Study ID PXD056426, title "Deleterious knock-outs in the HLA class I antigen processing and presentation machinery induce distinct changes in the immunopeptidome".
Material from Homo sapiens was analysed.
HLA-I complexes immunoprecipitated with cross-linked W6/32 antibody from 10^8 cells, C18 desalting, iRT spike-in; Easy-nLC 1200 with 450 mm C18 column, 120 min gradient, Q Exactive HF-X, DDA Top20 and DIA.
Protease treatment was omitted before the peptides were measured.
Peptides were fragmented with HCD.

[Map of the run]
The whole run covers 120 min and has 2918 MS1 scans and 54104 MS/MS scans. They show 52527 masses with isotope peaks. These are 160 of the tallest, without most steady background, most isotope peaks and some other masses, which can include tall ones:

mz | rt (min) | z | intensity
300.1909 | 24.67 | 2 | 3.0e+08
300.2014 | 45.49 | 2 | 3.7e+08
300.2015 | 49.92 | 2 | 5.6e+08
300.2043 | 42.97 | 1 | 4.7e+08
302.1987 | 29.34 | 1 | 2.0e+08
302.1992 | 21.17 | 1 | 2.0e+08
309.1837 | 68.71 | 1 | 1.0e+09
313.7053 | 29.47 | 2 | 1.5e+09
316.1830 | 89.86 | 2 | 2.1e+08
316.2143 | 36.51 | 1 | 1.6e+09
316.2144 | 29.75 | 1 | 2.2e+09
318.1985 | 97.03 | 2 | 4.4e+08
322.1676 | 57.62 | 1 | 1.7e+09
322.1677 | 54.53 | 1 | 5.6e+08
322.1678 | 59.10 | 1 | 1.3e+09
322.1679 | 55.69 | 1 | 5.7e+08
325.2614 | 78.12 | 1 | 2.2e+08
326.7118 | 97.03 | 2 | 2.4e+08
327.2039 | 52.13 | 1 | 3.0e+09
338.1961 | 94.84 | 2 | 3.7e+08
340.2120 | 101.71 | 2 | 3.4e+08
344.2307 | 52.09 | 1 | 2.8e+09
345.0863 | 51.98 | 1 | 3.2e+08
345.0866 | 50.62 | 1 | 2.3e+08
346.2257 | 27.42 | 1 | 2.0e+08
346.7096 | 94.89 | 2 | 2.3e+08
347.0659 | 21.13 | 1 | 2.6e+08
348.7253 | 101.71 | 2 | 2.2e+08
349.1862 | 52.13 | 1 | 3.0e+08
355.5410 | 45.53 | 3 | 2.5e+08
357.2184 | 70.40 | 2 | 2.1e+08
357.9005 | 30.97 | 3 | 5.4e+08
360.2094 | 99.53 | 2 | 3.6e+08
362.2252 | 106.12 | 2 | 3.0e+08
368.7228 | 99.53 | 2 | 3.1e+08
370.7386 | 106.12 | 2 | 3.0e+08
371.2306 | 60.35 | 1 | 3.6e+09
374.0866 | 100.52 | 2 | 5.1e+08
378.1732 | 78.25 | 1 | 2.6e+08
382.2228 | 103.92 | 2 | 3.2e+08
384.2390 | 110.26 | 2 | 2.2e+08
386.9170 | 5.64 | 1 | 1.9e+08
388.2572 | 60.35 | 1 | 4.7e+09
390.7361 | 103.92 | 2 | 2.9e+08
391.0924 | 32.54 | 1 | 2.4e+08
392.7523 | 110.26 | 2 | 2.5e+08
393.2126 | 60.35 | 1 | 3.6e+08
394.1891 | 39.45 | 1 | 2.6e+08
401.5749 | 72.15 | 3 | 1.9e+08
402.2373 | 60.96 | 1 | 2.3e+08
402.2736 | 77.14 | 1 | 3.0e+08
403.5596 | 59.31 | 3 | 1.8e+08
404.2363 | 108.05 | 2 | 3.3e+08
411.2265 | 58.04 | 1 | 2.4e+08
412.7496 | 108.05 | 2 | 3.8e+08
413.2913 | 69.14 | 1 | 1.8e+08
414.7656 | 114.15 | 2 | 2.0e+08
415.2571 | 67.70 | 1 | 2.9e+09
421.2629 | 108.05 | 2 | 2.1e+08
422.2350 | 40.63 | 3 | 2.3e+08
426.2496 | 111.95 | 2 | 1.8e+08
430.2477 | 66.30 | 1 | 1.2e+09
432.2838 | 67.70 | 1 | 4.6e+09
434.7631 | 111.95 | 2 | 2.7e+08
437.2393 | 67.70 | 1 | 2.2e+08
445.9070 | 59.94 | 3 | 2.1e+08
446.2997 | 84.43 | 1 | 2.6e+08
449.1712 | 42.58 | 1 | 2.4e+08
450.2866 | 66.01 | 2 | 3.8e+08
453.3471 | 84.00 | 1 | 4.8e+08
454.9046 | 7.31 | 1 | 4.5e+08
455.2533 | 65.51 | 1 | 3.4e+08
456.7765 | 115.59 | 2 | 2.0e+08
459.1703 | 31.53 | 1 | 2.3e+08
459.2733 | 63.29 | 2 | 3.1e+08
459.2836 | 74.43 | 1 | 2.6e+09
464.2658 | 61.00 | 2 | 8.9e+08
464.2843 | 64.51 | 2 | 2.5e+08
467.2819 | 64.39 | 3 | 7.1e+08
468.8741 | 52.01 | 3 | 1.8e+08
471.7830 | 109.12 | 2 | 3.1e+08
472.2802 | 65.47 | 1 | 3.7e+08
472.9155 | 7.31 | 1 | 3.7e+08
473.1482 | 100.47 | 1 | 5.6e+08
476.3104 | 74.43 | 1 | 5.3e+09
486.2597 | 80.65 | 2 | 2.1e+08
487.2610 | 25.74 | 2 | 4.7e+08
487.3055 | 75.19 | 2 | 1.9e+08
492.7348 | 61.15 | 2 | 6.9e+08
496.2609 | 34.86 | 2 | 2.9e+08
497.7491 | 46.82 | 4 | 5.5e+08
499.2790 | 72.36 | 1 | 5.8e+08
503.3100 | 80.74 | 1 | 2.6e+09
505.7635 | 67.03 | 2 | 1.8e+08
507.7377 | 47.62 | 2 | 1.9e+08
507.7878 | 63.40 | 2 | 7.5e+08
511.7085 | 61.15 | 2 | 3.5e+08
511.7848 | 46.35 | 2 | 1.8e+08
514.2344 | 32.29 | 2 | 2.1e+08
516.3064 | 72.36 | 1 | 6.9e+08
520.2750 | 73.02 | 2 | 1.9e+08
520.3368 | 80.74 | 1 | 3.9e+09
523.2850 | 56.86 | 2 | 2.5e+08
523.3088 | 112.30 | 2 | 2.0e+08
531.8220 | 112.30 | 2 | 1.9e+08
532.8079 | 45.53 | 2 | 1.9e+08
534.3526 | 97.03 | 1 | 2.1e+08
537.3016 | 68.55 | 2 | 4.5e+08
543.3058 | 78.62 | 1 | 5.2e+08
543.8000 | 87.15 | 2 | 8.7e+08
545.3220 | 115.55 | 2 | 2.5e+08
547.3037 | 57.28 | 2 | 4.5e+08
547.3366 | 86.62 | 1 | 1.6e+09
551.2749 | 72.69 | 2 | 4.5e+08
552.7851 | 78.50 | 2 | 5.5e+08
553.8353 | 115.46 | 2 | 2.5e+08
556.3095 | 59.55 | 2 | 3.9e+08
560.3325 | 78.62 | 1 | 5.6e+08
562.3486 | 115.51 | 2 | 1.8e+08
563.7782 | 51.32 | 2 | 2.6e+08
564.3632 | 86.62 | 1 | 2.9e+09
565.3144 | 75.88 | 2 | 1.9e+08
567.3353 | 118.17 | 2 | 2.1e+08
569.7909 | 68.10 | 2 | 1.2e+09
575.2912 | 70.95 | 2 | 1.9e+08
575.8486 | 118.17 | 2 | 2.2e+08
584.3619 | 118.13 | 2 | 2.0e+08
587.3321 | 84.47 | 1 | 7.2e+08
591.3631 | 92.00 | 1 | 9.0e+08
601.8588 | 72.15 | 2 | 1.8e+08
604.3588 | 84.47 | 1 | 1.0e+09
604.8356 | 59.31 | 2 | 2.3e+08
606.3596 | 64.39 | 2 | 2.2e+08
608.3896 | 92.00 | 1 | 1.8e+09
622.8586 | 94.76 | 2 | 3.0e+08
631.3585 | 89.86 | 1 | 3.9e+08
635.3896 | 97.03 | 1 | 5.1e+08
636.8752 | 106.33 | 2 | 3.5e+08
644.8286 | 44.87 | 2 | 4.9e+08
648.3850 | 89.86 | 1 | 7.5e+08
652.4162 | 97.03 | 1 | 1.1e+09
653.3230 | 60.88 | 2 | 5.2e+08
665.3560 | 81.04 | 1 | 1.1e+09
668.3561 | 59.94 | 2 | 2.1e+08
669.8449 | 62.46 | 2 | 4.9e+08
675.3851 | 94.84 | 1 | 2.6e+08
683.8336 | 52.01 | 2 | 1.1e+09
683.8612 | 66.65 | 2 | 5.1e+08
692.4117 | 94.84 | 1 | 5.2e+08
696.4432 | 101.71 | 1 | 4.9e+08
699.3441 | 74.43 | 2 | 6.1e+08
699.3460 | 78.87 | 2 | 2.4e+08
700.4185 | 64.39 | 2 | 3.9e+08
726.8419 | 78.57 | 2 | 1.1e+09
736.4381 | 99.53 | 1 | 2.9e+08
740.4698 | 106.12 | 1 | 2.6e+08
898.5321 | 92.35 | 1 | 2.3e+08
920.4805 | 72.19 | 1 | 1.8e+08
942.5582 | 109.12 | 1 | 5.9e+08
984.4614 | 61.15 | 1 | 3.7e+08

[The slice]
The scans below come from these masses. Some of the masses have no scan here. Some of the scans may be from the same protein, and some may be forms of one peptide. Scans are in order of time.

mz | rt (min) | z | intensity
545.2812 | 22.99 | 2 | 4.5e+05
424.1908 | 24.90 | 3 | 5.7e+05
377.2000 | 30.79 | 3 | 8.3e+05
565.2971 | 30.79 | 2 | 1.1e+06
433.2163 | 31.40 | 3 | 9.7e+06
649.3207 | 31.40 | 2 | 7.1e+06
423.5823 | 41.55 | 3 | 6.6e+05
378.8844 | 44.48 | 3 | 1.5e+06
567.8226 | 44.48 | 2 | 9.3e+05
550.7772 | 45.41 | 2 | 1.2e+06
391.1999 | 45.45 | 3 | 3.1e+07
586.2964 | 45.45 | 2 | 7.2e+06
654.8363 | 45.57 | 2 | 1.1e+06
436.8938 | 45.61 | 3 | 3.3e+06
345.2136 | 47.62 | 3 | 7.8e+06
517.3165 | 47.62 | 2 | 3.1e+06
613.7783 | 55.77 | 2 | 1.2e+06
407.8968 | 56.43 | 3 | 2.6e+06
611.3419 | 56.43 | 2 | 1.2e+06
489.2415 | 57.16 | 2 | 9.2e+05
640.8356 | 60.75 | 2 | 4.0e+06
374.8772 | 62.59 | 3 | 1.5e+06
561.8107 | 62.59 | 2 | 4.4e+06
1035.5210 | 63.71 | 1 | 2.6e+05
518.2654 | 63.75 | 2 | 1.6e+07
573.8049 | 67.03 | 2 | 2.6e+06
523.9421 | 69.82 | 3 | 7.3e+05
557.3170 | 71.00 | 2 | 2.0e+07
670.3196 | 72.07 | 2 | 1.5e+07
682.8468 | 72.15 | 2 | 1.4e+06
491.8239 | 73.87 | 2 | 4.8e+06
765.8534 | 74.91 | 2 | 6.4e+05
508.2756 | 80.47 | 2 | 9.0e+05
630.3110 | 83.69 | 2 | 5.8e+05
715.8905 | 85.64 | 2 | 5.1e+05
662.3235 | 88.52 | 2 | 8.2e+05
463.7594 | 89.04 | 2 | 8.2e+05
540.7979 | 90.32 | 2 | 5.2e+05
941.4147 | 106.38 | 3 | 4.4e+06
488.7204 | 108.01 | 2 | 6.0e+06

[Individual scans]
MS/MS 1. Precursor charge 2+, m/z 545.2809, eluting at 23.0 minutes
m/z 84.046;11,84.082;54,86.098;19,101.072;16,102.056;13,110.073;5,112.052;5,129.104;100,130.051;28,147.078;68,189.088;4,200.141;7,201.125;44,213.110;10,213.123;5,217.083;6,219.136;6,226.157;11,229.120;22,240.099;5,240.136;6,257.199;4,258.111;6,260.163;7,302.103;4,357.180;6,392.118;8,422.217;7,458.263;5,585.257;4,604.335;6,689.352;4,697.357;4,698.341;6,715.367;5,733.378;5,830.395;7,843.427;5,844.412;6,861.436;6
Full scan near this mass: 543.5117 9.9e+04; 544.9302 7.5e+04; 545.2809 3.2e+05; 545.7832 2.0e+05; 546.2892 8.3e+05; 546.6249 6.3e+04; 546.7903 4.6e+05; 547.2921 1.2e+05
Explained peaks: 84.046 Imm-E-H2O | 84.082 Imm-K-NH3 | 86.098 Imm-L/I | 101.072 Imm-Q | 102.056 Imm-E | 130.051 y1-NH3 | 147.078 y1 | 189.088 internal SE-CO | 201.125 a2 | 217.083 internal SE | 229.120 b2 | 240.099 internal EQ-H2O | 258.111 internal EQ | 260.163 y2 | 357.180 b3 | 422.217 y7-H2O 2+ | 458.263 internal KSEL | 604.335 y5 | 715.367 y6-H2O | 733.378 y6 | 830.395 b7 | 843.427 y7-H2O | 844.412 y7-NH3 | 861.436 y7
Leading candidate: VEQEKSELQ - 0.99

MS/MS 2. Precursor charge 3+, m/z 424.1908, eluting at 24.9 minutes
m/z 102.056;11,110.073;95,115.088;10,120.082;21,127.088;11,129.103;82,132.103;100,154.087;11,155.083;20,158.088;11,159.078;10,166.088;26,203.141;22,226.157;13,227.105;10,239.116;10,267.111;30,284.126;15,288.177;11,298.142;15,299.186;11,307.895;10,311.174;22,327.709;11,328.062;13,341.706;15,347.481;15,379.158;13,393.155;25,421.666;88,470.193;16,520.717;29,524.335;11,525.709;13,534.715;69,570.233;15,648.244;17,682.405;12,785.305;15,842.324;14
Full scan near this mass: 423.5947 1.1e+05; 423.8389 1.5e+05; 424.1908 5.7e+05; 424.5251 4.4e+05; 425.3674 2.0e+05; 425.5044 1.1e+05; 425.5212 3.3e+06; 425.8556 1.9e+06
Explained peaks: 102.056 Imm-E | 110.073 Imm-H | 127.088 internal GP-CO | 132.103 y1 | 155.083 internal GP | 203.141 y2 | 227.105 internal PE | 239.116 a2 | 267.111 b2 | 284.126 internal GPE | 298.142 internal PEA | 393.155 b6 2+ | 421.666 b7 2+ | 470.193 b8 2+ | 525.709 b9-H2O 2+ | 534.715 b9 2+ | 570.233 b10 2+ | 648.244 b5 | 785.305 b6 | 842.324 b7
Leading candidate: HEEHDHGPEAL - 0.99

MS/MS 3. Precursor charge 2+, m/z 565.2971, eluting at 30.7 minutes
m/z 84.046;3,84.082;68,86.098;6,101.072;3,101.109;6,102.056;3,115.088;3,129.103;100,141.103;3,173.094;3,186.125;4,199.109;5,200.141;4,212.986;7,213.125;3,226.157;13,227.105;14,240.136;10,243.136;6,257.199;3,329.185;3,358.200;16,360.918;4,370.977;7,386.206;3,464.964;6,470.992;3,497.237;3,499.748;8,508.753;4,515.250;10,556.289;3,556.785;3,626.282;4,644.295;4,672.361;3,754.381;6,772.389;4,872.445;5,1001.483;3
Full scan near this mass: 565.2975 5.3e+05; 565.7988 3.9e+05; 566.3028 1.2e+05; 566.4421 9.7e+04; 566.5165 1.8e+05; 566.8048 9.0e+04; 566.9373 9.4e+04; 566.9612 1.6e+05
Explained peaks: 84.046 Imm-E-H2O | 84.082 Imm-K-NH3 | 86.098 Imm-L/I | 101.109 a1 | 102.056 Imm-E | 240.136 b2-H2O | 243.136 y2-H2O | 329.185 b3 | 358.200 y3 | 386.206 internal AEGK | 497.237 b5-H2O | 499.748 b9 2+ | 515.250 b5 | 556.289 precursor-H2O 2+ | 556.785 precursor-NH3 2+ | 672.361 y6 | 754.381 b7-H2O | 772.389 b7 | 872.445 y8 | 1001.483 y9
Leading candidate: KEAEGKEPEL - 0.99

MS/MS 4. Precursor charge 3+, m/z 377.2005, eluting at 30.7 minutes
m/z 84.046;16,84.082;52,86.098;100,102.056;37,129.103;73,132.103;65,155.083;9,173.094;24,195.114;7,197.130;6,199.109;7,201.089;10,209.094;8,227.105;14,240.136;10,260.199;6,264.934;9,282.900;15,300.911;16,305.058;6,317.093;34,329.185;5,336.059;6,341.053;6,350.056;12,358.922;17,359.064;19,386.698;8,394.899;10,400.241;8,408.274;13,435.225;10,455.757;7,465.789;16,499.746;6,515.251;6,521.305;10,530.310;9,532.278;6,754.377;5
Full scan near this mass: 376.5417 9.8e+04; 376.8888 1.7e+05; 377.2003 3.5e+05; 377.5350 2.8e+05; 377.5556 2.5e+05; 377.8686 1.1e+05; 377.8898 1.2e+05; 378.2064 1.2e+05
The same neutral mass as scan 3, in a different charge state and at about the same time. The peaks in common include that scan's b3, b5 and b9 2+.
Explained peaks: 84.046 Imm-E-H2O | 84.082 Imm-K-NH3 | 86.098 Imm-L/I | 102.056 Imm-E | 132.103 y1 | 240.136 b2-H2O | 329.185 b3 | 386.698 b7 2+ | 435.225 b8 2+ | 499.746 b9 2+ | 515.251 b5 | 754.377 b7-H2O
Leading candidate: KEAEGKEPEL - 0.99

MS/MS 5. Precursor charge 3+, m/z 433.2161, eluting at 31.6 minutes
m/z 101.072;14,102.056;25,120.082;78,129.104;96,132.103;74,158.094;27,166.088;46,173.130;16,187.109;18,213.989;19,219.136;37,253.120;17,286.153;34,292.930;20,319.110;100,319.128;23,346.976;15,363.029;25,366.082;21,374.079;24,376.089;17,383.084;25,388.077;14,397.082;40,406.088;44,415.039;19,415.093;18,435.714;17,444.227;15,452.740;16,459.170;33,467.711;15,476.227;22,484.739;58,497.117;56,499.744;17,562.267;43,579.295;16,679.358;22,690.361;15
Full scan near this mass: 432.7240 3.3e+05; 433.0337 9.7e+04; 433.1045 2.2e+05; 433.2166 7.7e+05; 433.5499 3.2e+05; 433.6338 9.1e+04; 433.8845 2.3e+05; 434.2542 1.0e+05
Explained peaks: 101.072 Imm-Q | 102.056 Imm-E | 120.082 Imm-F | 132.103 y1 | 219.136 y2 | 286.153 b2 | 467.711 b7-NH3 2+ | 476.227 b7 2+ | 562.267 b4 | 690.361 b5
Leading candidate: REFEKM(+15.99)NQSL - 0.99

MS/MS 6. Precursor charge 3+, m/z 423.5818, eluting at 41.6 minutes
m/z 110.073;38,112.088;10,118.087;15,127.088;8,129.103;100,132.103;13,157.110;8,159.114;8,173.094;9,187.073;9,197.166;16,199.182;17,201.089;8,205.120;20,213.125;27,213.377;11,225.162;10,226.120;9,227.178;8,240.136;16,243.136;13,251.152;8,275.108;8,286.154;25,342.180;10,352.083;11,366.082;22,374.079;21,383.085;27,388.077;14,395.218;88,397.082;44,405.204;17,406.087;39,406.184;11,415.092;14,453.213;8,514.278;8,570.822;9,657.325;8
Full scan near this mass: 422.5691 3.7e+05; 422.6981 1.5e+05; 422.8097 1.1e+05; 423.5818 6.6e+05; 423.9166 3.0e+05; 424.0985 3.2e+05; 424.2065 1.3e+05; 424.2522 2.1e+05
Explained peaks: 110.073 Imm-H | 118.087 y1 | 205.120 y2 | 225.162 b2-NH3 | 342.180 y3 | 514.278 y9 2+ | 570.822 y10 2+ | 657.325 y6
Leading candidate: KLLEKSDLHSV - 0.99

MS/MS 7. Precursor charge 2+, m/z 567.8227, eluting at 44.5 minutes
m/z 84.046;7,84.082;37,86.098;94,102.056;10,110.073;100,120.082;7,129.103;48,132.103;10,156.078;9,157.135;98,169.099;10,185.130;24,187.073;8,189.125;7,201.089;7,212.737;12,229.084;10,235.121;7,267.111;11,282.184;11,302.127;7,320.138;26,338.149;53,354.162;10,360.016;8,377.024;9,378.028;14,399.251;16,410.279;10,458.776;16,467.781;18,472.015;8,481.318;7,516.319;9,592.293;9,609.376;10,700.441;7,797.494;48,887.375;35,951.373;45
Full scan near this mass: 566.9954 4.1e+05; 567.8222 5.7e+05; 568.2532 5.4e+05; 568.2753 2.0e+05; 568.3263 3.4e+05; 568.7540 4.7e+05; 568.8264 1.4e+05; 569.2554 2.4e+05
Explained peaks: 84.046 Imm-E-H2O | 84.082 Imm-K-NH3 | 86.098 Imm-L/I | 102.056 Imm-E | 110.073 Imm-H | 132.103 y1 | 157.135 internal AL-CO | 169.099 internal PA | 185.130 internal AL | 189.125 y2 | 201.089 b2 | 235.121 internal HP | 267.111 internal EH | 282.184 internal PAL | 320.138 b3-H2O | 338.149 b3 | 399.251 y9 2+ | 410.279 internal PALK | 467.781 y10 2+ | 481.318 internal PALKA | 516.319 y6 | 700.441 y8 | 797.494 y9
Leading candidate: AEHPALKAGAGL - 0.99

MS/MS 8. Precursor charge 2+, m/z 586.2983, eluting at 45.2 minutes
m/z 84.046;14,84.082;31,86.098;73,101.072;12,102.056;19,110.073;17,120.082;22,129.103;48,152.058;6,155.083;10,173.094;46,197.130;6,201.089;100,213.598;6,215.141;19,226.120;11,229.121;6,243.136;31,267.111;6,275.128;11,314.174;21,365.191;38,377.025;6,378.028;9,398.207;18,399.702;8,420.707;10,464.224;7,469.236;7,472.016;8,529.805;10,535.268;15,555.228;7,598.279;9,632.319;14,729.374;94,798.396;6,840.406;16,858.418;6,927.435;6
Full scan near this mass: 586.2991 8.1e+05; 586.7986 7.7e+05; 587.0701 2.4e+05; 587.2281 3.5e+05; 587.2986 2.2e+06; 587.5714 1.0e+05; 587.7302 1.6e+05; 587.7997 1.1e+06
Explained peaks: 84.046 Imm-E-H2O | 86.098 Imm-L/I | 102.056 Imm-E | 110.073 Imm-H | 173.094 a2 | 201.089 b2 | 243.136 y2-H2O | 267.111 internal HE | 275.128 internal HH | 314.174 b3 | 365.191 y6 2+ | 398.207 y3 | 420.707 y7-H2O 2+ | 469.236 internal EIEP | 535.268 y4 | 598.279 internal PPHHE | 632.319 y5 | 729.374 y6 | 840.406 y7-H2O | 858.418 y7
Leading candidate: AEIEPPHHEL - 0.99

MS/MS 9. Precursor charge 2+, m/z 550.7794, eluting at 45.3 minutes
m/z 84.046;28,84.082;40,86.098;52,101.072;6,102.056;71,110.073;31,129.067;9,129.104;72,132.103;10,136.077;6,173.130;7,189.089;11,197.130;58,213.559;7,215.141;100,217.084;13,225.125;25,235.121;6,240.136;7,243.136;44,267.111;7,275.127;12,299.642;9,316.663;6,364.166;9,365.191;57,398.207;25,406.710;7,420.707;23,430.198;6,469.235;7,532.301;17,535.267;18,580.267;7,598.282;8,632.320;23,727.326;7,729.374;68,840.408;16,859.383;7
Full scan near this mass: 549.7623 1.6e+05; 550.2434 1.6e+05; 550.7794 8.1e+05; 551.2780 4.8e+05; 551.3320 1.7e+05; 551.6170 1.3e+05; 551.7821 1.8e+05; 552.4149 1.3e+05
Relative to scan 8, this peptide measures about 71.04 Da lighter. Shared peaks include scan 8's y3, y4, y5, y6 and y6 2+. Moved by the same mass: that scan's b3 to 243.136 (b2 here).
Explained peaks: 84.046 Imm-E-H2O | 86.098 Imm-L/I | 102.056 a1 | 110.073 Imm-H | 132.103 y1 | 215.141 a2 | 225.125 b2-H2O | 235.121 internal PH | 243.136 b2 | 267.111 internal HE | 275.127 internal HH | 316.663 y5 2+ | 365.191 y6 2+ | 398.207 y3 | 420.707 b7 2+ | 469.235 b4 | 535.267 y4 | 598.282 internal PPHHE | 632.320 y5 | 729.374 y6 | 840.408 b7
Leading candidate: EIEPPHHEL - 0.99

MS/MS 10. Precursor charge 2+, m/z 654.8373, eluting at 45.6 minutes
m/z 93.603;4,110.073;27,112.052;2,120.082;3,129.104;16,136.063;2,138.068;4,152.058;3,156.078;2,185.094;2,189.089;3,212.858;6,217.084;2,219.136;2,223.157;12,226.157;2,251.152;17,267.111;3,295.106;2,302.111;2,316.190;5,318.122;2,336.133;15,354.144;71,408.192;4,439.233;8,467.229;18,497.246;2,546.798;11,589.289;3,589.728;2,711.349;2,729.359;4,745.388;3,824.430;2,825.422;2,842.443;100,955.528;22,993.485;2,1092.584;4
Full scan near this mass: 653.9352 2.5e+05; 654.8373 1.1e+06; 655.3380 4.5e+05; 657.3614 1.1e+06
Explained peaks: 110.073 Imm-H | 185.094 internal SP | 189.089 a2 | 217.084 b2 | 219.136 y2 | 223.157 internal HL-CO | 251.152 internal HL | 267.111 internal EH | 316.190 y3 | 336.133 b3-H2O | 354.144 b3 | 439.233 a4 | 467.229 b4 | 497.246 b9 2+ | 546.798 y10 2+ | 589.289 b11 2+ | 745.388 y7 | 824.430 y8-H2O | 825.422 y8-NH3 | 842.443 y8 | 955.528 y9 | 993.485 b9 | 1092.584 y10
Leading candidate: SEHLPARDSPSL - 0.99

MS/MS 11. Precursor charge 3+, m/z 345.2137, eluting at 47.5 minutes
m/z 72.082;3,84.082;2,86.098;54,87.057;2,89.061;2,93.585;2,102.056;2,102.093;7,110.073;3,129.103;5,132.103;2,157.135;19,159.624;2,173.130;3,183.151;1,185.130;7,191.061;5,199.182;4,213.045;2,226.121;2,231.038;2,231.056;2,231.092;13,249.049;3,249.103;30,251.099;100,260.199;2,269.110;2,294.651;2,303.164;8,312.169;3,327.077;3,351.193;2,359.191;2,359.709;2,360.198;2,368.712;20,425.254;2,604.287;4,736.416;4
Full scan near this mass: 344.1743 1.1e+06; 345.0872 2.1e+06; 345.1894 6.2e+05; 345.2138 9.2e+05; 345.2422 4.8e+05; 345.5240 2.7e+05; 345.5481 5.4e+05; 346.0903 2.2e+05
Explained peaks: 84.082 Imm-K-NH3 | 86.098 Imm-L/I | 87.057 Imm-N | 110.073 Imm-H | 132.103 y1 | 157.135 a2 | 185.130 b2 | 260.199 y2 | 360.198 y6-NH3 2+ | 368.712 y6 2+ | 425.254 y7 2+ | 736.416 y6
Leading candidate: ALLPQNHKL - 0.99

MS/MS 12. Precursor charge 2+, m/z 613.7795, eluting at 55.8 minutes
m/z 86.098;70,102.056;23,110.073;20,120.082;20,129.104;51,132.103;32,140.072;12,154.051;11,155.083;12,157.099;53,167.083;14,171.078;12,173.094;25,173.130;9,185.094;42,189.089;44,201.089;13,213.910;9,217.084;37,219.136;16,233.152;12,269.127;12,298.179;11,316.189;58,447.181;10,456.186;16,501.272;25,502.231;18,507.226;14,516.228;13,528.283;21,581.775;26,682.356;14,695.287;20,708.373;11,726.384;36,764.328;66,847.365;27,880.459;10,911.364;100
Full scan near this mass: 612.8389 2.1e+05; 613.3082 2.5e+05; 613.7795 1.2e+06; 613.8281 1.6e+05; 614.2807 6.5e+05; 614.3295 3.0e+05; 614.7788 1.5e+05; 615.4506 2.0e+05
Explained peaks: 86.098 Imm-L/I | 102.056 Imm-E | 120.082 Imm-F | 132.103 y1 | 157.099 internal PS-CO | 167.083 internal PS-H2O | 185.094 internal PS | 189.089 a2 | 217.084 b2 | 219.136 y2 | 298.179 y3-H2O | 316.189 y3 | 447.181 b7-H2O 2+ | 456.186 b7 2+ | 581.775 precursor-CH4SO 2+ | 764.328 b6 | 847.365 b7-CH4SO | 911.364 b7
Leading candidate: SEFREDM(+15.99)PSI - 0.99

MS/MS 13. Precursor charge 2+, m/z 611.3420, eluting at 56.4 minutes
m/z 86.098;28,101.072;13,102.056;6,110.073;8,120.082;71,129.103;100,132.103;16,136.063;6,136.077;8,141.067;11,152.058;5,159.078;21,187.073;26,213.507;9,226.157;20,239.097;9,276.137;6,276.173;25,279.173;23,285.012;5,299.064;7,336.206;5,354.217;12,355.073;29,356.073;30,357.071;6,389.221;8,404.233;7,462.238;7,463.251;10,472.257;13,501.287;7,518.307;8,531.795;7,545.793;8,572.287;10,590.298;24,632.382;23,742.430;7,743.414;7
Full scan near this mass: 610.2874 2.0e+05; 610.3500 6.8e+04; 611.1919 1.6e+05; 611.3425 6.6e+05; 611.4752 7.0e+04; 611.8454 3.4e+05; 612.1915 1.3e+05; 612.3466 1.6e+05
Explained peaks: 86.098 Imm-L/I | 101.072 Imm-Q | 102.056 Imm-E | 120.082 Imm-F | 132.103 y1 | 159.078 a2 | 187.073 b2 | 226.157 internal PK | 276.137 internal QF | 276.173 internal FK | 279.173 y2 | 354.217 internal KQP | 389.221 y3-H2O | 404.233 internal FKQ | 462.238 b4 | 463.251 b8-H2O 2+ | 472.257 b8 2+ | 501.287 internal FKQP | 518.307 y8 2+ | 545.793 b9 2+ | 572.287 b5-H2O | 590.298 b5 | 632.382 y5 | 743.414 y6-NH3
Leading candidate: GEFKQPKQFI - 0.99

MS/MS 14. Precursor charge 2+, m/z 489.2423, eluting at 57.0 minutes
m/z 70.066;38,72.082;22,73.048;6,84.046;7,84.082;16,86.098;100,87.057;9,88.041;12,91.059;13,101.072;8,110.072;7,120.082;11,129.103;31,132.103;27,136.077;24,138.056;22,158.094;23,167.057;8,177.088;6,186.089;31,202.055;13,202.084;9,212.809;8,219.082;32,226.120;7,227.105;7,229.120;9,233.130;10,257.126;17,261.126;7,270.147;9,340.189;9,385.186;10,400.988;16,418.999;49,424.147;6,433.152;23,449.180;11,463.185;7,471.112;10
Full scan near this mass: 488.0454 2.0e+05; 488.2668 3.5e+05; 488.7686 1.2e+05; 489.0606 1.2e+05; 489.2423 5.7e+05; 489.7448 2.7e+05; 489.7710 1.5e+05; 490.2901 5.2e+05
Explained peaks: 70.066 Imm-P | 84.046 Imm-Q-NH3 | 86.098 Imm-L/I | 87.057 a1 | 101.072 Imm-Q | 132.103 y1 | 136.077 Imm-Y | 158.094 a2 | 186.089 b2 | 202.084 internal SN | 226.120 internal QP | 229.120 y2-NH3 | 233.130 internal PY-CO | 257.126 b3 | 261.126 internal PY | 385.186 b4
Leading candidate: NAAQPYSNL - 0.99

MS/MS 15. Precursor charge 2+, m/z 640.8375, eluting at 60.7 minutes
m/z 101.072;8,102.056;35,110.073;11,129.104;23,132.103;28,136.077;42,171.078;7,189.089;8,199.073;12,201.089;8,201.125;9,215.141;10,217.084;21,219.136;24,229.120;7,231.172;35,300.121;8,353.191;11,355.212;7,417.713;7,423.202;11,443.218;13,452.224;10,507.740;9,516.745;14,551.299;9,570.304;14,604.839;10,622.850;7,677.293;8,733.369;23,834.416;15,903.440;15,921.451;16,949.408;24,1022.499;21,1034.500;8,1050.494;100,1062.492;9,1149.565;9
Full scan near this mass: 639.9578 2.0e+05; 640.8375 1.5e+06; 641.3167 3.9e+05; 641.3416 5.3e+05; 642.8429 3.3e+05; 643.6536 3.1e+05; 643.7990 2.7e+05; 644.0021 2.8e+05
Explained peaks: 102.056 Imm-E | 132.103 y1 | 136.077 Imm-Y | 171.078 internal TS-H2O | 189.089 internal TS | 199.073 internal SE-H2O | 201.089 b2 | 201.125 internal EV-CO | 217.084 internal SE | 229.120 internal EV | 231.172 y2 | 417.713 b7 2+ | 452.224 b8-H2O 2+ | 516.745 b9-H2O 2+ | 570.304 b5 | 733.369 b6 | 834.416 b7 | 903.440 b8-H2O | 921.451 b8 | 1022.499 a9 | 1050.494 b9 | 1149.565 b10
Leading candidate: AERNVYTSEVL - 0.99

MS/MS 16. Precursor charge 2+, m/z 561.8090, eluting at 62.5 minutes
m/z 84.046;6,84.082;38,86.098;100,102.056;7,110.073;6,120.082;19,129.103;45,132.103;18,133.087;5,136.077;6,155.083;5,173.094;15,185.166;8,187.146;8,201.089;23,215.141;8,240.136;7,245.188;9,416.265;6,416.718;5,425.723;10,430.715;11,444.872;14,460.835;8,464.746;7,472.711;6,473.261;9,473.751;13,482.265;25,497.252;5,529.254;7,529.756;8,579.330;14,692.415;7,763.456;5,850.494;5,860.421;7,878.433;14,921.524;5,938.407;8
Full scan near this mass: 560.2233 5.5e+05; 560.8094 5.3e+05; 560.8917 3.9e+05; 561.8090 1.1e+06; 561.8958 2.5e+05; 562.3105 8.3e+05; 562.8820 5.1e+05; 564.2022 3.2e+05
Explained peaks: 84.046 Imm-E-H2O | 84.082 Imm-K-NH3 | 86.098 Imm-L/I | 102.056 Imm-E | 120.082 Imm-F | 132.103 y1 | 240.136 b2-H2O | 245.188 y2 | 430.715 b7-H2O 2+ | 860.421 b7-H2O | 878.433 b7
Leading candidate: KEEKDFTIL - 0.90

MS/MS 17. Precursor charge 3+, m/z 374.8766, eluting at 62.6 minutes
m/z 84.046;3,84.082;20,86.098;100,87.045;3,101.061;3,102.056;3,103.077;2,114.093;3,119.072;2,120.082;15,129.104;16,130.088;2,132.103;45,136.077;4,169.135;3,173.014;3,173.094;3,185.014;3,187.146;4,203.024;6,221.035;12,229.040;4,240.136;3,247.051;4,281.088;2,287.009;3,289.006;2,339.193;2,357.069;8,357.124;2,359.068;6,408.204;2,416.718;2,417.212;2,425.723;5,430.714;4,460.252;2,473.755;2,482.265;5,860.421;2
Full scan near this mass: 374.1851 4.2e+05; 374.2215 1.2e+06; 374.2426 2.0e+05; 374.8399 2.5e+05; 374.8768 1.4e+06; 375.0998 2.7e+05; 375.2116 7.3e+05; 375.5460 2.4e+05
Explained peaks: 84.046 Imm-E-H2O | 84.082 Imm-K-NH3 | 86.098 Imm-L/I | 102.056 Imm-E | 114.093 y1-H2O | 120.082 Imm-F | 132.103 y1 | 240.136 b2-H2O | 430.714 b7-H2O 2+ | 860.421 b7-H2O
Leading candidate: KEEKDFTIL - 0.60

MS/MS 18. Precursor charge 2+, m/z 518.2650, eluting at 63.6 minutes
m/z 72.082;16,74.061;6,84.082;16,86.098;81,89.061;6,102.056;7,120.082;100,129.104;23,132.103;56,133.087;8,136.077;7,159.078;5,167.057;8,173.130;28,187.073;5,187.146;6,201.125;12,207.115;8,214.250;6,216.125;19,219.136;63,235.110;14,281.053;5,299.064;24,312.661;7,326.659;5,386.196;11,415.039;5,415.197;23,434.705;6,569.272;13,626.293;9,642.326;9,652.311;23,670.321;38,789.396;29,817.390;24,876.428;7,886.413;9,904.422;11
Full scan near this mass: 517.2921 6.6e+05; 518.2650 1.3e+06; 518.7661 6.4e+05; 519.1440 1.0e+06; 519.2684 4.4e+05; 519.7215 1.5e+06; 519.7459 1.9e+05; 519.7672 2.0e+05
Explained peaks: 74.061 Imm-T | 86.098 Imm-L/I | 102.056 Imm-E | 120.082 Imm-F | 132.103 y1 | 159.078 internal GT | 201.125 y2-H2O | 207.115 internal FS-CO | 219.136 y2 | 235.110 internal FS | 326.659 b6-H2O 2+ | 415.197 b3 | 569.272 b5 | 642.326 a6 | 652.311 b6-H2O | 670.321 b6 | 789.396 a7 | 817.390 b7 | 876.428 a8 | 886.413 b8-H2O | 904.422 b8
Leading candidate: REEPGTFSI - 0.99

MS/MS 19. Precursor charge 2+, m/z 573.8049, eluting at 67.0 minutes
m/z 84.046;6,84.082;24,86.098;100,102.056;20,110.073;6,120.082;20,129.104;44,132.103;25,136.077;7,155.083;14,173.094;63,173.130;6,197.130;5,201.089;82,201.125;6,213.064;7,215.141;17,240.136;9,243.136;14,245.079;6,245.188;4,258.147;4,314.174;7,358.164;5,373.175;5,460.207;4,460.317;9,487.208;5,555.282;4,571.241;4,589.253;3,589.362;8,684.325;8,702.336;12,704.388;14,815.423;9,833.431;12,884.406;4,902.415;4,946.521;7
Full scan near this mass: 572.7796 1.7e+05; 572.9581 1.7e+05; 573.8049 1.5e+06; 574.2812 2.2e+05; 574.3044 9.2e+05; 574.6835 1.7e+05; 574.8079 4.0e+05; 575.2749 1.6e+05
Explained peaks: 84.046 Imm-E-H2O | 84.082 Imm-K-NH3 | 86.098 Imm-L/I | 102.056 Imm-E | 132.103 y1 | 173.094 a2 | 173.130 internal SL-CO | 201.089 b2 | 201.125 internal SL | 215.141 internal EL-CO | 240.136 internal EK-H2O | 243.136 internal EL | 245.079 internal ED | 245.188 y2 | 258.147 internal EK | 314.174 b3 | 358.164 internal LED | 373.175 internal DEK | 460.207 internal DEKS | 460.317 y4 | 487.208 internal ELED | 589.362 y5 | 704.388 y6 | 815.423 y7-H2O | 833.431 y7 | 884.406 b8-H2O | 902.415 b8 | 946.521 y8
Leading candidate: AELEDEKSLL - 0.99

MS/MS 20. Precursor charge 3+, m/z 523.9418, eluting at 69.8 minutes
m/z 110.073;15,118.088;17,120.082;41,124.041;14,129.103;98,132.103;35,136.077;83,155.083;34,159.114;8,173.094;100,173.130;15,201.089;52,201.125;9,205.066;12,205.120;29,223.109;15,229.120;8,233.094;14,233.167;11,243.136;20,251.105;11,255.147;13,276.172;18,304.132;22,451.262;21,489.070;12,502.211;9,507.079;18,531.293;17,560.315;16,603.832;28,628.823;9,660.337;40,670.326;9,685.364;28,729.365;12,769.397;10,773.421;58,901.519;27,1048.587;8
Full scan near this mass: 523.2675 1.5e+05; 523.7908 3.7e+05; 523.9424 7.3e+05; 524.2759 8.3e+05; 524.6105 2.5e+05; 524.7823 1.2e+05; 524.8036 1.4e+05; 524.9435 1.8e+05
Explained peaks: 120.082 Imm-F | 132.103 y1 | 136.077 Imm-Y | 173.094 a2 | 201.089 b2 | 223.109 internal YS-CO | 233.094 internal YS-H2O | 243.136 internal LE | 251.105 internal YS | 276.172 internal FK | 451.262 y7 2+ | 531.293 y4 | 560.315 y9 2+ | 603.832 y10 2+ | 660.337 y5 | 685.364 y11 2+ | 773.421 y6 | 901.519 y7 | 1048.587 y8
Leading candidate: AEYSAFKLENERL - 0.99

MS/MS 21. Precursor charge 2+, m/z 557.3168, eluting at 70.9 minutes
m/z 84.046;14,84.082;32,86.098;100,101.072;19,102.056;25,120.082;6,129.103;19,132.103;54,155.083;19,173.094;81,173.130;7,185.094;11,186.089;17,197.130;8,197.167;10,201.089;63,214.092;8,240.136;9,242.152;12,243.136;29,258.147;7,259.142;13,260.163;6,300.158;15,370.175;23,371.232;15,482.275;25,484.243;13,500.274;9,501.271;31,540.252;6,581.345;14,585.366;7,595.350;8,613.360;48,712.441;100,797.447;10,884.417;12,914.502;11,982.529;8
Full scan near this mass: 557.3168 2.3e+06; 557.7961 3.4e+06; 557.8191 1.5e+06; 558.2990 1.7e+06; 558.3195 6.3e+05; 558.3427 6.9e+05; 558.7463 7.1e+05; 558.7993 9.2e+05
Explained peaks: 84.046 Imm-E-H2O | 84.082 Imm-K-NH3 | 86.098 Imm-L/I | 101.072 Imm-Q | 102.056 Imm-E | 132.103 y1 | 185.094 internal PS | 186.089 internal GQ | 240.136 b2-H2O | 242.152 y2-H2O | 243.136 y2-NH3 | 258.147 b2 | 260.163 y2 | 300.158 y3-NH3 | 370.175 internal PSGQ | 371.232 b3 | 484.243 y5-NH3 | 500.274 b4 | 501.271 y5 | 585.366 a5 | 595.350 b5-H2O | 613.360 b5 | 797.447 b7 | 982.529 b9
Leading candidate: KEIELPSGQL - 0.99

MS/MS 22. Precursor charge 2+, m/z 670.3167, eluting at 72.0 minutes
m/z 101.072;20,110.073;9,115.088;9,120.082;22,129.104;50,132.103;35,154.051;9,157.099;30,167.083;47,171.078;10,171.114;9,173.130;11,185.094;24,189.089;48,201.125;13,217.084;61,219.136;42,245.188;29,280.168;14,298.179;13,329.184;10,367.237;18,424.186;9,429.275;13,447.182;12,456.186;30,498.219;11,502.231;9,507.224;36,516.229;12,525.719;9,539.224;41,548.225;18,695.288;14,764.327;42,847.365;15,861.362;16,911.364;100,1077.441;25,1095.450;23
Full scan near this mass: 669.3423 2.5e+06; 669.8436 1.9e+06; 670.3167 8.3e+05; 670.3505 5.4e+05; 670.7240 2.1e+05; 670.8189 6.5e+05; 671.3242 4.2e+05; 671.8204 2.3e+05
Against scan 12, this peptide measures about 113.07 Da heavier. Shared peaks include scan 12's b2, b6, b7, b7 2+ and y1. Moved by the same mass: that scan's y3 to 429.275 (y4 here).
Explained peaks: 120.082 Imm-F | 132.103 y1 | 157.099 internal PS-CO | 167.083 internal PS-H2O | 173.130 internal SI-CO | 185.094 internal PS | 189.089 a2 | 201.125 internal SI | 217.084 b2 | 245.188 y2 | 280.168 internal PSI-H2O | 298.179 internal PSI | 429.275 y4 | 447.182 b7-H2O 2+ | 456.186 b7 2+ | 539.224 b9-H2O 2+ | 548.225 b9 2+ | 764.327 b6 | 847.365 b7-CH4SO | 911.364 b7 | 1077.441 b9-H2O | 1095.450 b9
Leading candidate: SEFREDM(+15.99)PSIL - 0.90

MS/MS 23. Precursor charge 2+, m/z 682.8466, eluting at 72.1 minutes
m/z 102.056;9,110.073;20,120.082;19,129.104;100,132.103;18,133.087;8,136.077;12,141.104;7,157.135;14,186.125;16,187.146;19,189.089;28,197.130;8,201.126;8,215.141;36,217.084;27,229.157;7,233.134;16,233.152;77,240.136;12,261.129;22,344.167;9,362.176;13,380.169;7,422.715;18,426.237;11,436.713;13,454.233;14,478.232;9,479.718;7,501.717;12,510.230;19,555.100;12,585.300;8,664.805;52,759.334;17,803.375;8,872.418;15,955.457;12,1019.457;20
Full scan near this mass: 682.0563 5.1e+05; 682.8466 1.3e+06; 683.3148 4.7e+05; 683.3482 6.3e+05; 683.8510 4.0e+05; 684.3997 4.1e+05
Explained peaks: 102.056 Imm-E | 132.103 y1 | 189.089 a2 | 215.141 y2-H2O | 217.084 b2 | 233.152 y2 | 344.167 internal M(+15.99)IT-H2O | 362.176 internal M(+15.99)IT | 380.169 b7 2+ | 436.713 b8 2+ | 501.717 b9-NH3 2+ | 510.230 b9 2+ | 759.334 b7 | 872.418 b8 | 955.457 b9-CH4SO | 1019.457 b9
Leading candidate: SEGKENNIM(+15.99)ITL - 0.99

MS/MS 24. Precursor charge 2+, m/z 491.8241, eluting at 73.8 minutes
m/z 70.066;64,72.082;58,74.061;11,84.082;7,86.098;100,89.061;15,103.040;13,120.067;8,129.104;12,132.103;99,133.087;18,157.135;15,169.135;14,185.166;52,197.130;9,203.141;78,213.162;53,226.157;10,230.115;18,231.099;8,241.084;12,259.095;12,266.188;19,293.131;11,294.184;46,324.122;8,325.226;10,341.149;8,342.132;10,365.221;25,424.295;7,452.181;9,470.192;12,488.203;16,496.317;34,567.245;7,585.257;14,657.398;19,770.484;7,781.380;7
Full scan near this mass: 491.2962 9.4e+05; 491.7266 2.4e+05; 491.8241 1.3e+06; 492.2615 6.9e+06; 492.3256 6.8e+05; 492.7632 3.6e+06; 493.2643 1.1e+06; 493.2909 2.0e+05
Explained peaks: 70.066 Imm-P | 72.082 Imm-V | 74.061 Imm-T | 84.082 Imm-K-NH3 | 86.098 Imm-L/I | 120.067 y1 | 185.166 a2 | 213.162 b2 | 325.226 internal PKV | 424.295 internal PKVV | 657.398 y6 | 770.484 y7
Leading candidate: VLLPKVVNT - 0.80
Likely interfering peptide: EETQPPVAL (2+), giving 132.103 y1 | 203.141 y2 | 259.095 b2 | 488.203 b4 | 496.317 y5 | 585.257 b5 | 781.380 b7

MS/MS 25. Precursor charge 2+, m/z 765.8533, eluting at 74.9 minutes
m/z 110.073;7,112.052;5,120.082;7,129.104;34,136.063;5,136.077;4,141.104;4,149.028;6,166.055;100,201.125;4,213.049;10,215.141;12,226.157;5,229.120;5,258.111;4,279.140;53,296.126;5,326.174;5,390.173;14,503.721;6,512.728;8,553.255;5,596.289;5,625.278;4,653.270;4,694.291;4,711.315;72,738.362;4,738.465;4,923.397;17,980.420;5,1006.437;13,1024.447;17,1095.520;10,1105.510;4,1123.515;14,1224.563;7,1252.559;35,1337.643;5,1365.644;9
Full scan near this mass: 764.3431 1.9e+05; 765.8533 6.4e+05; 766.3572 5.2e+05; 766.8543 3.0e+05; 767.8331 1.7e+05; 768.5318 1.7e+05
Explained peaks: 120.082 Imm-F | 136.077 Imm-Y | 166.055 y1 | 201.125 internal TV | 215.141 y2-CH4SO | 229.120 internal VE | 279.140 y2 | 390.173 y3-H2O | 503.721 b8-H2O 2+ | 512.728 b8 2+ | 553.255 b9-H2O 2+ | 596.289 b4 | 694.291 b5-NH3 | 711.315 b5 | 923.397 b7 | 1006.437 b8-H2O | 1024.447 b8 | 1095.520 a9 | 1105.510 b9-H2O | 1123.515 b9 | 1224.563 a10 | 1252.559 b10 | 1337.643 a11 | 1365.644 b11
Leading candidate: REFYDPDTVELM(+15.99) - 0.99

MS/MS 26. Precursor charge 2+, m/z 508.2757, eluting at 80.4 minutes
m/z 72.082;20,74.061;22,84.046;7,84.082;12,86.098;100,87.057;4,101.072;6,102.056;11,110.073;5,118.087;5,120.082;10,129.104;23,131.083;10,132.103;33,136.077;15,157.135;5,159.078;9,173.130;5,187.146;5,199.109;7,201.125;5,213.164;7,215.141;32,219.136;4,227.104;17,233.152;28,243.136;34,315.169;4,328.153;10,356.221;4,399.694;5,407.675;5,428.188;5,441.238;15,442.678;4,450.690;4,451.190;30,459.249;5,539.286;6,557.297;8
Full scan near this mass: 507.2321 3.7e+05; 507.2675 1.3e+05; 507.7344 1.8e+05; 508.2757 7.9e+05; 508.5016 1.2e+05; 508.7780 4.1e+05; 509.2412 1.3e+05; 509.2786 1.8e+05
Explained peaks: 74.061 Imm-T | 84.046 Imm-E-H2O | 86.098 Imm-L/I | 87.057 Imm-N | 102.056 Imm-E | 132.103 y1 | 173.130 internal IS-CO | 199.109 internal PE-CO | 201.125 internal IS | 215.141 a2 | 227.104 internal PE | 233.152 y2 | 243.136 b2 | 315.169 internal ISN | 328.153 internal PET | 356.221 b3 | 428.188 internal SNPE | 441.238 y4-H2O | 459.249 y4 | 539.286 b5-H2O | 557.297 b5
Leading candidate: LEISNPETL - 0.99

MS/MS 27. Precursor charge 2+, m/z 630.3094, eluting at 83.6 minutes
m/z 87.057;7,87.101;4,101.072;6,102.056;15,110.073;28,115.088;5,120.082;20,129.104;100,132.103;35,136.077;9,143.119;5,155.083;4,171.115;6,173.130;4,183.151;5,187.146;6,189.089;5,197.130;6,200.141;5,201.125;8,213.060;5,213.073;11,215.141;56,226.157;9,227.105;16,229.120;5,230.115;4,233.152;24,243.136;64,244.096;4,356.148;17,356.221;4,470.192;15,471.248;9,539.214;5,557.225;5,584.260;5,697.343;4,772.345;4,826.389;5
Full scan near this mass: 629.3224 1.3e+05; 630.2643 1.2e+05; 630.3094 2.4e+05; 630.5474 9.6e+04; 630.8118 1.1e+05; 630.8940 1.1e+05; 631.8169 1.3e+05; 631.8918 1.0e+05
Explained peaks: 87.057 Imm-N | 102.056 Imm-E | 132.103 y1 | 215.141 a2 | 233.152 y2 | 243.136 b2 | 356.148 internal PEE | 356.221 b3 | 470.192 internal PEEN | 471.248 b4 | 557.225 internal PEENS | 697.343 b6 | 772.345 y7-NH3 | 826.389 b7
Leading candidate: LELDPEENSTL - 0.99

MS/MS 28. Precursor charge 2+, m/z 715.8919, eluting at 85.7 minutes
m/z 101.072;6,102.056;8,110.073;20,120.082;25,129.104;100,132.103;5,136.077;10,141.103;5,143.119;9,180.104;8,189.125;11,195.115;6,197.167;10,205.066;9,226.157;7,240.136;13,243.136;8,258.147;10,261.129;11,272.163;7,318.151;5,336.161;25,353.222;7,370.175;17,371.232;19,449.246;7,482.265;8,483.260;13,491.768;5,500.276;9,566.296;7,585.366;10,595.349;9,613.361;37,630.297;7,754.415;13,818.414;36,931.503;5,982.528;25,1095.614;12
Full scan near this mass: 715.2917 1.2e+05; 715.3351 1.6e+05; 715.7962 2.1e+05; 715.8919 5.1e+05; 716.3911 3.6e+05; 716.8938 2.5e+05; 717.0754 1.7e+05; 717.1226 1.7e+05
Compared with scan 21, the neutral mass is about 317.15 Da heavier. The peaks in common include scan 21's b2, b3, b4, b5, b9 and y1. Shifted by that mass: that scan's y5 to 818.414 (y8 here).
Explained peaks: 101.072 Imm-Q | 102.056 Imm-E | 132.103 y1 | 189.125 y2 | 205.066 internal M(+15.99)G | 240.136 b2-H2O | 243.136 internal EI | 258.147 b2 | 261.129 internal LM(+15.99) | 272.163 y3-CH4SO | 318.151 y3-H2O | 336.161 y3 | 353.222 b3-H2O | 370.175 internal PSGQ | 371.232 b3 | 449.246 y4 | 482.265 b4-H2O | 483.260 internal PSGQL | 491.768 b9 2+ | 500.276 b4 | 585.366 a5 | 595.349 b5-H2O | 613.361 b5 | 630.297 internal PSGQLM(+15.99) | 754.415 y8-CH4SO | 818.414 y8 | 931.503 y9 | 982.528 b9 | 1095.614 b10
Leading candidate: KEIELPSGQLM(+15.99)GL - 0.99

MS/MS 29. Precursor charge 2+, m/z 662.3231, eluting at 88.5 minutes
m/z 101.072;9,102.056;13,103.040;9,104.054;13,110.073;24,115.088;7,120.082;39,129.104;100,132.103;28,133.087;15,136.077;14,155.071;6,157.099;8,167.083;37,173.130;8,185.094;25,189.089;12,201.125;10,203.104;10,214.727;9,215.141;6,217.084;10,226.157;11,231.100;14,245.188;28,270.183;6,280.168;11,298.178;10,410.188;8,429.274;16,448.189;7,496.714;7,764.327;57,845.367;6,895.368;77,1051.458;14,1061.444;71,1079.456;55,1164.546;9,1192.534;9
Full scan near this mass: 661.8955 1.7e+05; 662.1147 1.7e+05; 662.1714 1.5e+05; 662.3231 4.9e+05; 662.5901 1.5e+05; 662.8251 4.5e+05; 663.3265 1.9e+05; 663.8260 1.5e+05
Against scan 22, this peptide measures about 15.99 Da lighter. Recurring here: scan 22's b2, b6, y1, y2 and y4. Shifted by that mass, divided by the ion's charge: scan 22's b7 to 895.368, b7 2+ to 448.189, b9 to 1079.456.
Explained peaks: 102.056 Imm-E | 104.054 Imm-M | 120.082 Imm-F | 132.103 y1 | 157.099 internal PS-CO | 167.083 internal PS-H2O | 173.130 internal SI-CO | 185.094 internal PS | 189.089 a2 | 201.125 internal SI | 217.084 b2 | 245.188 y2 | 280.168 internal PSI-H2O | 298.178 internal PSI | 429.274 y4 | 448.189 b7 2+ | 496.714 b8 2+ | 764.327 b6 | 895.368 b7 | 1051.458 a9 | 1061.444 b9-H2O | 1079.456 b9 | 1164.546 a10 | 1192.534 b10
Leading candidate: SEFREDMPSIL - 0.99

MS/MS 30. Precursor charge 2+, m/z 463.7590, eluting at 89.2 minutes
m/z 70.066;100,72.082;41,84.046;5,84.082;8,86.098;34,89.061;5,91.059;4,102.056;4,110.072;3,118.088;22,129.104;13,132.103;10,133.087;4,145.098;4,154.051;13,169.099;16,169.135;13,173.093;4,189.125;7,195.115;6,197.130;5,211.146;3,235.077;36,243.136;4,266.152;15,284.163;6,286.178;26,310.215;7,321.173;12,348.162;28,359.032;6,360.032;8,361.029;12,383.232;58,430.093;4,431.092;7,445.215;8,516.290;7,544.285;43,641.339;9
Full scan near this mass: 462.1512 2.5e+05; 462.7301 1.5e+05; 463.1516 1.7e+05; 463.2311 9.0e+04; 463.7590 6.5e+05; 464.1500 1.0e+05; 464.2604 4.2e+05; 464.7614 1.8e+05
Explained peaks: 70.066 Imm-P | 72.082 Imm-V | 86.098 Imm-L/I | 118.088 y1 | 169.099 internal PA | 169.135 internal PV-CO | 189.125 y2 | 195.115 internal PP | 197.130 internal PV | 211.146 internal LP | 235.077 b2 | 266.152 internal PPA | 284.163 b3-CH4SO | 286.178 y3 | 310.215 internal LPV | 348.162 b3 | 383.232 y4 | 445.215 b4 | 516.290 a5 | 544.285 b5 | 641.339 b6
Leading candidate: SM(+15.99)LPVPPAV - 0.99

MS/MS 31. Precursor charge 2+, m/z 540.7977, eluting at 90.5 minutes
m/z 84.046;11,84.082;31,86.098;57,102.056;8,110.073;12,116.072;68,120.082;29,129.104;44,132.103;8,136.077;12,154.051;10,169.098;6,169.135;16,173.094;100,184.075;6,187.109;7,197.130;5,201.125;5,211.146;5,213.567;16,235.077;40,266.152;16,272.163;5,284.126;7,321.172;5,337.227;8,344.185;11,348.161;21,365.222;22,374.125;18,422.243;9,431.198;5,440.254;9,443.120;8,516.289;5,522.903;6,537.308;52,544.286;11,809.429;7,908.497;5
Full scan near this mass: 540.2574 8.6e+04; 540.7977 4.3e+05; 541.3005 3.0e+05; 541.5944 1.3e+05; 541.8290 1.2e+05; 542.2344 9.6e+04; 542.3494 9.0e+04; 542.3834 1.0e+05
Relative to scan 30, this peptide measures about 154.08 Da heavier. Shared peaks include scan 30's b2, b3 and b5. Shifted by that mass: that scan's y1 to 272.163 (y3 here), y3 to 440.254 (y5 here), y4 to 537.308 (y6 here).
Explained peaks: 86.098 Imm-L/I | 116.072 y1 | 169.098 internal PA | 169.135 internal PV-CO | 173.094 y2 | 197.130 internal PV | 211.146 internal LP | 235.077 b2 | 266.152 internal PPA | 272.163 y3 | 348.161 b3 | 365.222 internal VPPA | 422.243 internal PPAVG | 440.254 y5 | 516.289 a5 | 537.308 y6 | 544.286 b5 | 809.429 b8 | 908.497 b9
Leading candidate: SM(+15.99)LPVPPAVGP - 0.99

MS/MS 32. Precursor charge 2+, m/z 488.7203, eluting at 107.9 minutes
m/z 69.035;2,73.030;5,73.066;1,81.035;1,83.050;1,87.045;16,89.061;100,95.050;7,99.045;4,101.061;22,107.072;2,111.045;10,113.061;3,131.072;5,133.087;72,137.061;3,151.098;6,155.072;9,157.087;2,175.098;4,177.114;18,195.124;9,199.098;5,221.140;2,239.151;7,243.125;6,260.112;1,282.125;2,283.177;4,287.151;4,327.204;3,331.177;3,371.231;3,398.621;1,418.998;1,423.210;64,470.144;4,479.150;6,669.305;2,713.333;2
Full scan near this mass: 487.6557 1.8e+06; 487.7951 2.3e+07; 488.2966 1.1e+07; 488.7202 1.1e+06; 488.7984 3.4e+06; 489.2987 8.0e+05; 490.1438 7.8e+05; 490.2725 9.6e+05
Explained peaks: no ion series assigned
Leading candidate: no reliable match

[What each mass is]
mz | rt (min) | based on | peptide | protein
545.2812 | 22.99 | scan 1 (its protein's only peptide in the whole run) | VEQEKSELQ | MYH1 (rests on one peptide)
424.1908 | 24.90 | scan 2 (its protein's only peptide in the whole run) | HEEHDHGPEAL | SLC39A10 (rests on one peptide)
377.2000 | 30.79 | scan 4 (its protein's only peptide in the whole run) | KEAEGKEPEL | IQCB1 (rests on one peptide)
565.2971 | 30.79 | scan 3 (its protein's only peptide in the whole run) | KEAEGKEPEL | IQCB1 (rests on one peptide)
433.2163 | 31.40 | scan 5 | REFEKM(+15.99)NQSL | MSH6
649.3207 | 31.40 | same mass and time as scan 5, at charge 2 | REFEKM(+15.99)NQSL | MSH6
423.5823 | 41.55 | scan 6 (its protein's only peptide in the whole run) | KLLEKSDLHSV | ATG16L1 (rests on one peptide)
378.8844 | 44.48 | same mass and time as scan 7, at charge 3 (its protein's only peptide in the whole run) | AEHPALKAGAGL | SOX21 (rests on one peptide)
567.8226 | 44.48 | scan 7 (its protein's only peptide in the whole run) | AEHPALKAGAGL | SOX21 (rests on one peptide)
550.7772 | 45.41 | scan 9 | EIEPPHHEL | SLK
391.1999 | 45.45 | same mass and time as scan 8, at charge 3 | AEIEPPHHEL | SLK
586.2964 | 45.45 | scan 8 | AEIEPPHHEL | SLK
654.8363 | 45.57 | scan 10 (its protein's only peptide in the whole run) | SEHLPARDSPSL | LSG1 (rests on one peptide)
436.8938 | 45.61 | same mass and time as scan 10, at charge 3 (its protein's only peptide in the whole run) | SEHLPARDSPSL | LSG1 (rests on one peptide)
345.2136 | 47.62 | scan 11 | ALLPQNHKL | SYMPK
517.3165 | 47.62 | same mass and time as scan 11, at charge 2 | ALLPQNHKL | SYMPK
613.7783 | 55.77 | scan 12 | SEFREDM(+15.99)PSI | THOC2
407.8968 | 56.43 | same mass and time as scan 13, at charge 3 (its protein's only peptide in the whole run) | GEFKQPKQFI | EPC2 (rests on one peptide)
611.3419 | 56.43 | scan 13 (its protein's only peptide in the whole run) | GEFKQPKQFI | EPC2 (rests on one peptide)
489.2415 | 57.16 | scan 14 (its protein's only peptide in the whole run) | NAAQPYSNL | LMTK2 (rests on one peptide)
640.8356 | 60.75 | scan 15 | AERNVYTSEVL | SYMPK
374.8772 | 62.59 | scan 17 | KEEKDFTIL (uncertain) | ODF2, if the peptide is right
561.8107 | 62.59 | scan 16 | KEEKDFTIL | ODF2
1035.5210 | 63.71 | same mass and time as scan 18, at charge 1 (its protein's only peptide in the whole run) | REEPGTFSI | PLEKHJ1 (rests on one peptide)
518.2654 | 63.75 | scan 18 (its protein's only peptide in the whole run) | REEPGTFSI | PLEKHJ1 (rests on one peptide)
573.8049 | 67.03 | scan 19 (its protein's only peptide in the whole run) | AELEDEKSLL | NPTX2 (rests on one peptide)
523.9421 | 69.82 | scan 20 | AEYSAFKLENERL | ODF2
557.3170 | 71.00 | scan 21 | KEIELPSGQL | NAT10
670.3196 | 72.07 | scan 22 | SEFREDM(+15.99)PSIL | THOC2
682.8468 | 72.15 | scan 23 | SEGKENNIM(+15.99)ITL | SLK
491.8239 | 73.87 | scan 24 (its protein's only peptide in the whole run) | VLLPKVVNT (uncertain) | EMC7, if the peptide is right (rests on one peptide)
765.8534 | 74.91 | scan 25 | REFYDPDTVELM(+15.99) | DPY19L3
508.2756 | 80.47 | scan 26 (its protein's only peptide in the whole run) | LEISNPETL | DAB2IP (rests on one peptide)
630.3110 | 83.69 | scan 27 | LELDPEENSTL | EXOC4
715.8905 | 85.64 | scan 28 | KEIELPSGQLM(+15.99)GL | NAT10
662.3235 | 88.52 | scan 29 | SEFREDMPSIL | THOC2
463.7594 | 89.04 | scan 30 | SM(+15.99)LPVPPAV | RNF38
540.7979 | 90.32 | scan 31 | SM(+15.99)LPVPPAVGP | RNF38
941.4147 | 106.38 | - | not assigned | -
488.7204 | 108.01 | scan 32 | not assigned | -

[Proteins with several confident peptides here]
- Scans 8, 9 and 23: 3 peptides of STE20-like serine/threonine-protein kinase (SLK, Q9H2G2). These scans cover residues 229-238 and 448-459 of its 1235 residues.
- Scans 11 and 15: 2 peptides of Symplekin (SYMPK, Q92797). These scans cover residues 796-804 and 971-981 of its 1274 residues.
- Scans 12, 22 and 29: 2 peptides of THO complex subunit 2 (THOC2, Q8NI27). These scans cover residues 74-84 of its 1593 residues.
- Scans 16 and 20: 2 peptides of Outer dense fiber protein 2 (ODF2, Q5BJF6). These scans cover residues 187-195 and 499-511 of its 829 residues. Scan 17 may belong here too.
- Scans 21 and 28: 2 peptides of RNA cytidine acetyltransferase (NAT10, Q9H0A0). These scans cover residues 882-894 of its 1025 residues.
- Scans 30 and 31: 2 peptides of E3 ubiquitin-protein ligase RNF38 (RNF38, Q9H0F5). These scans cover residues 394-404 of its 515 residues.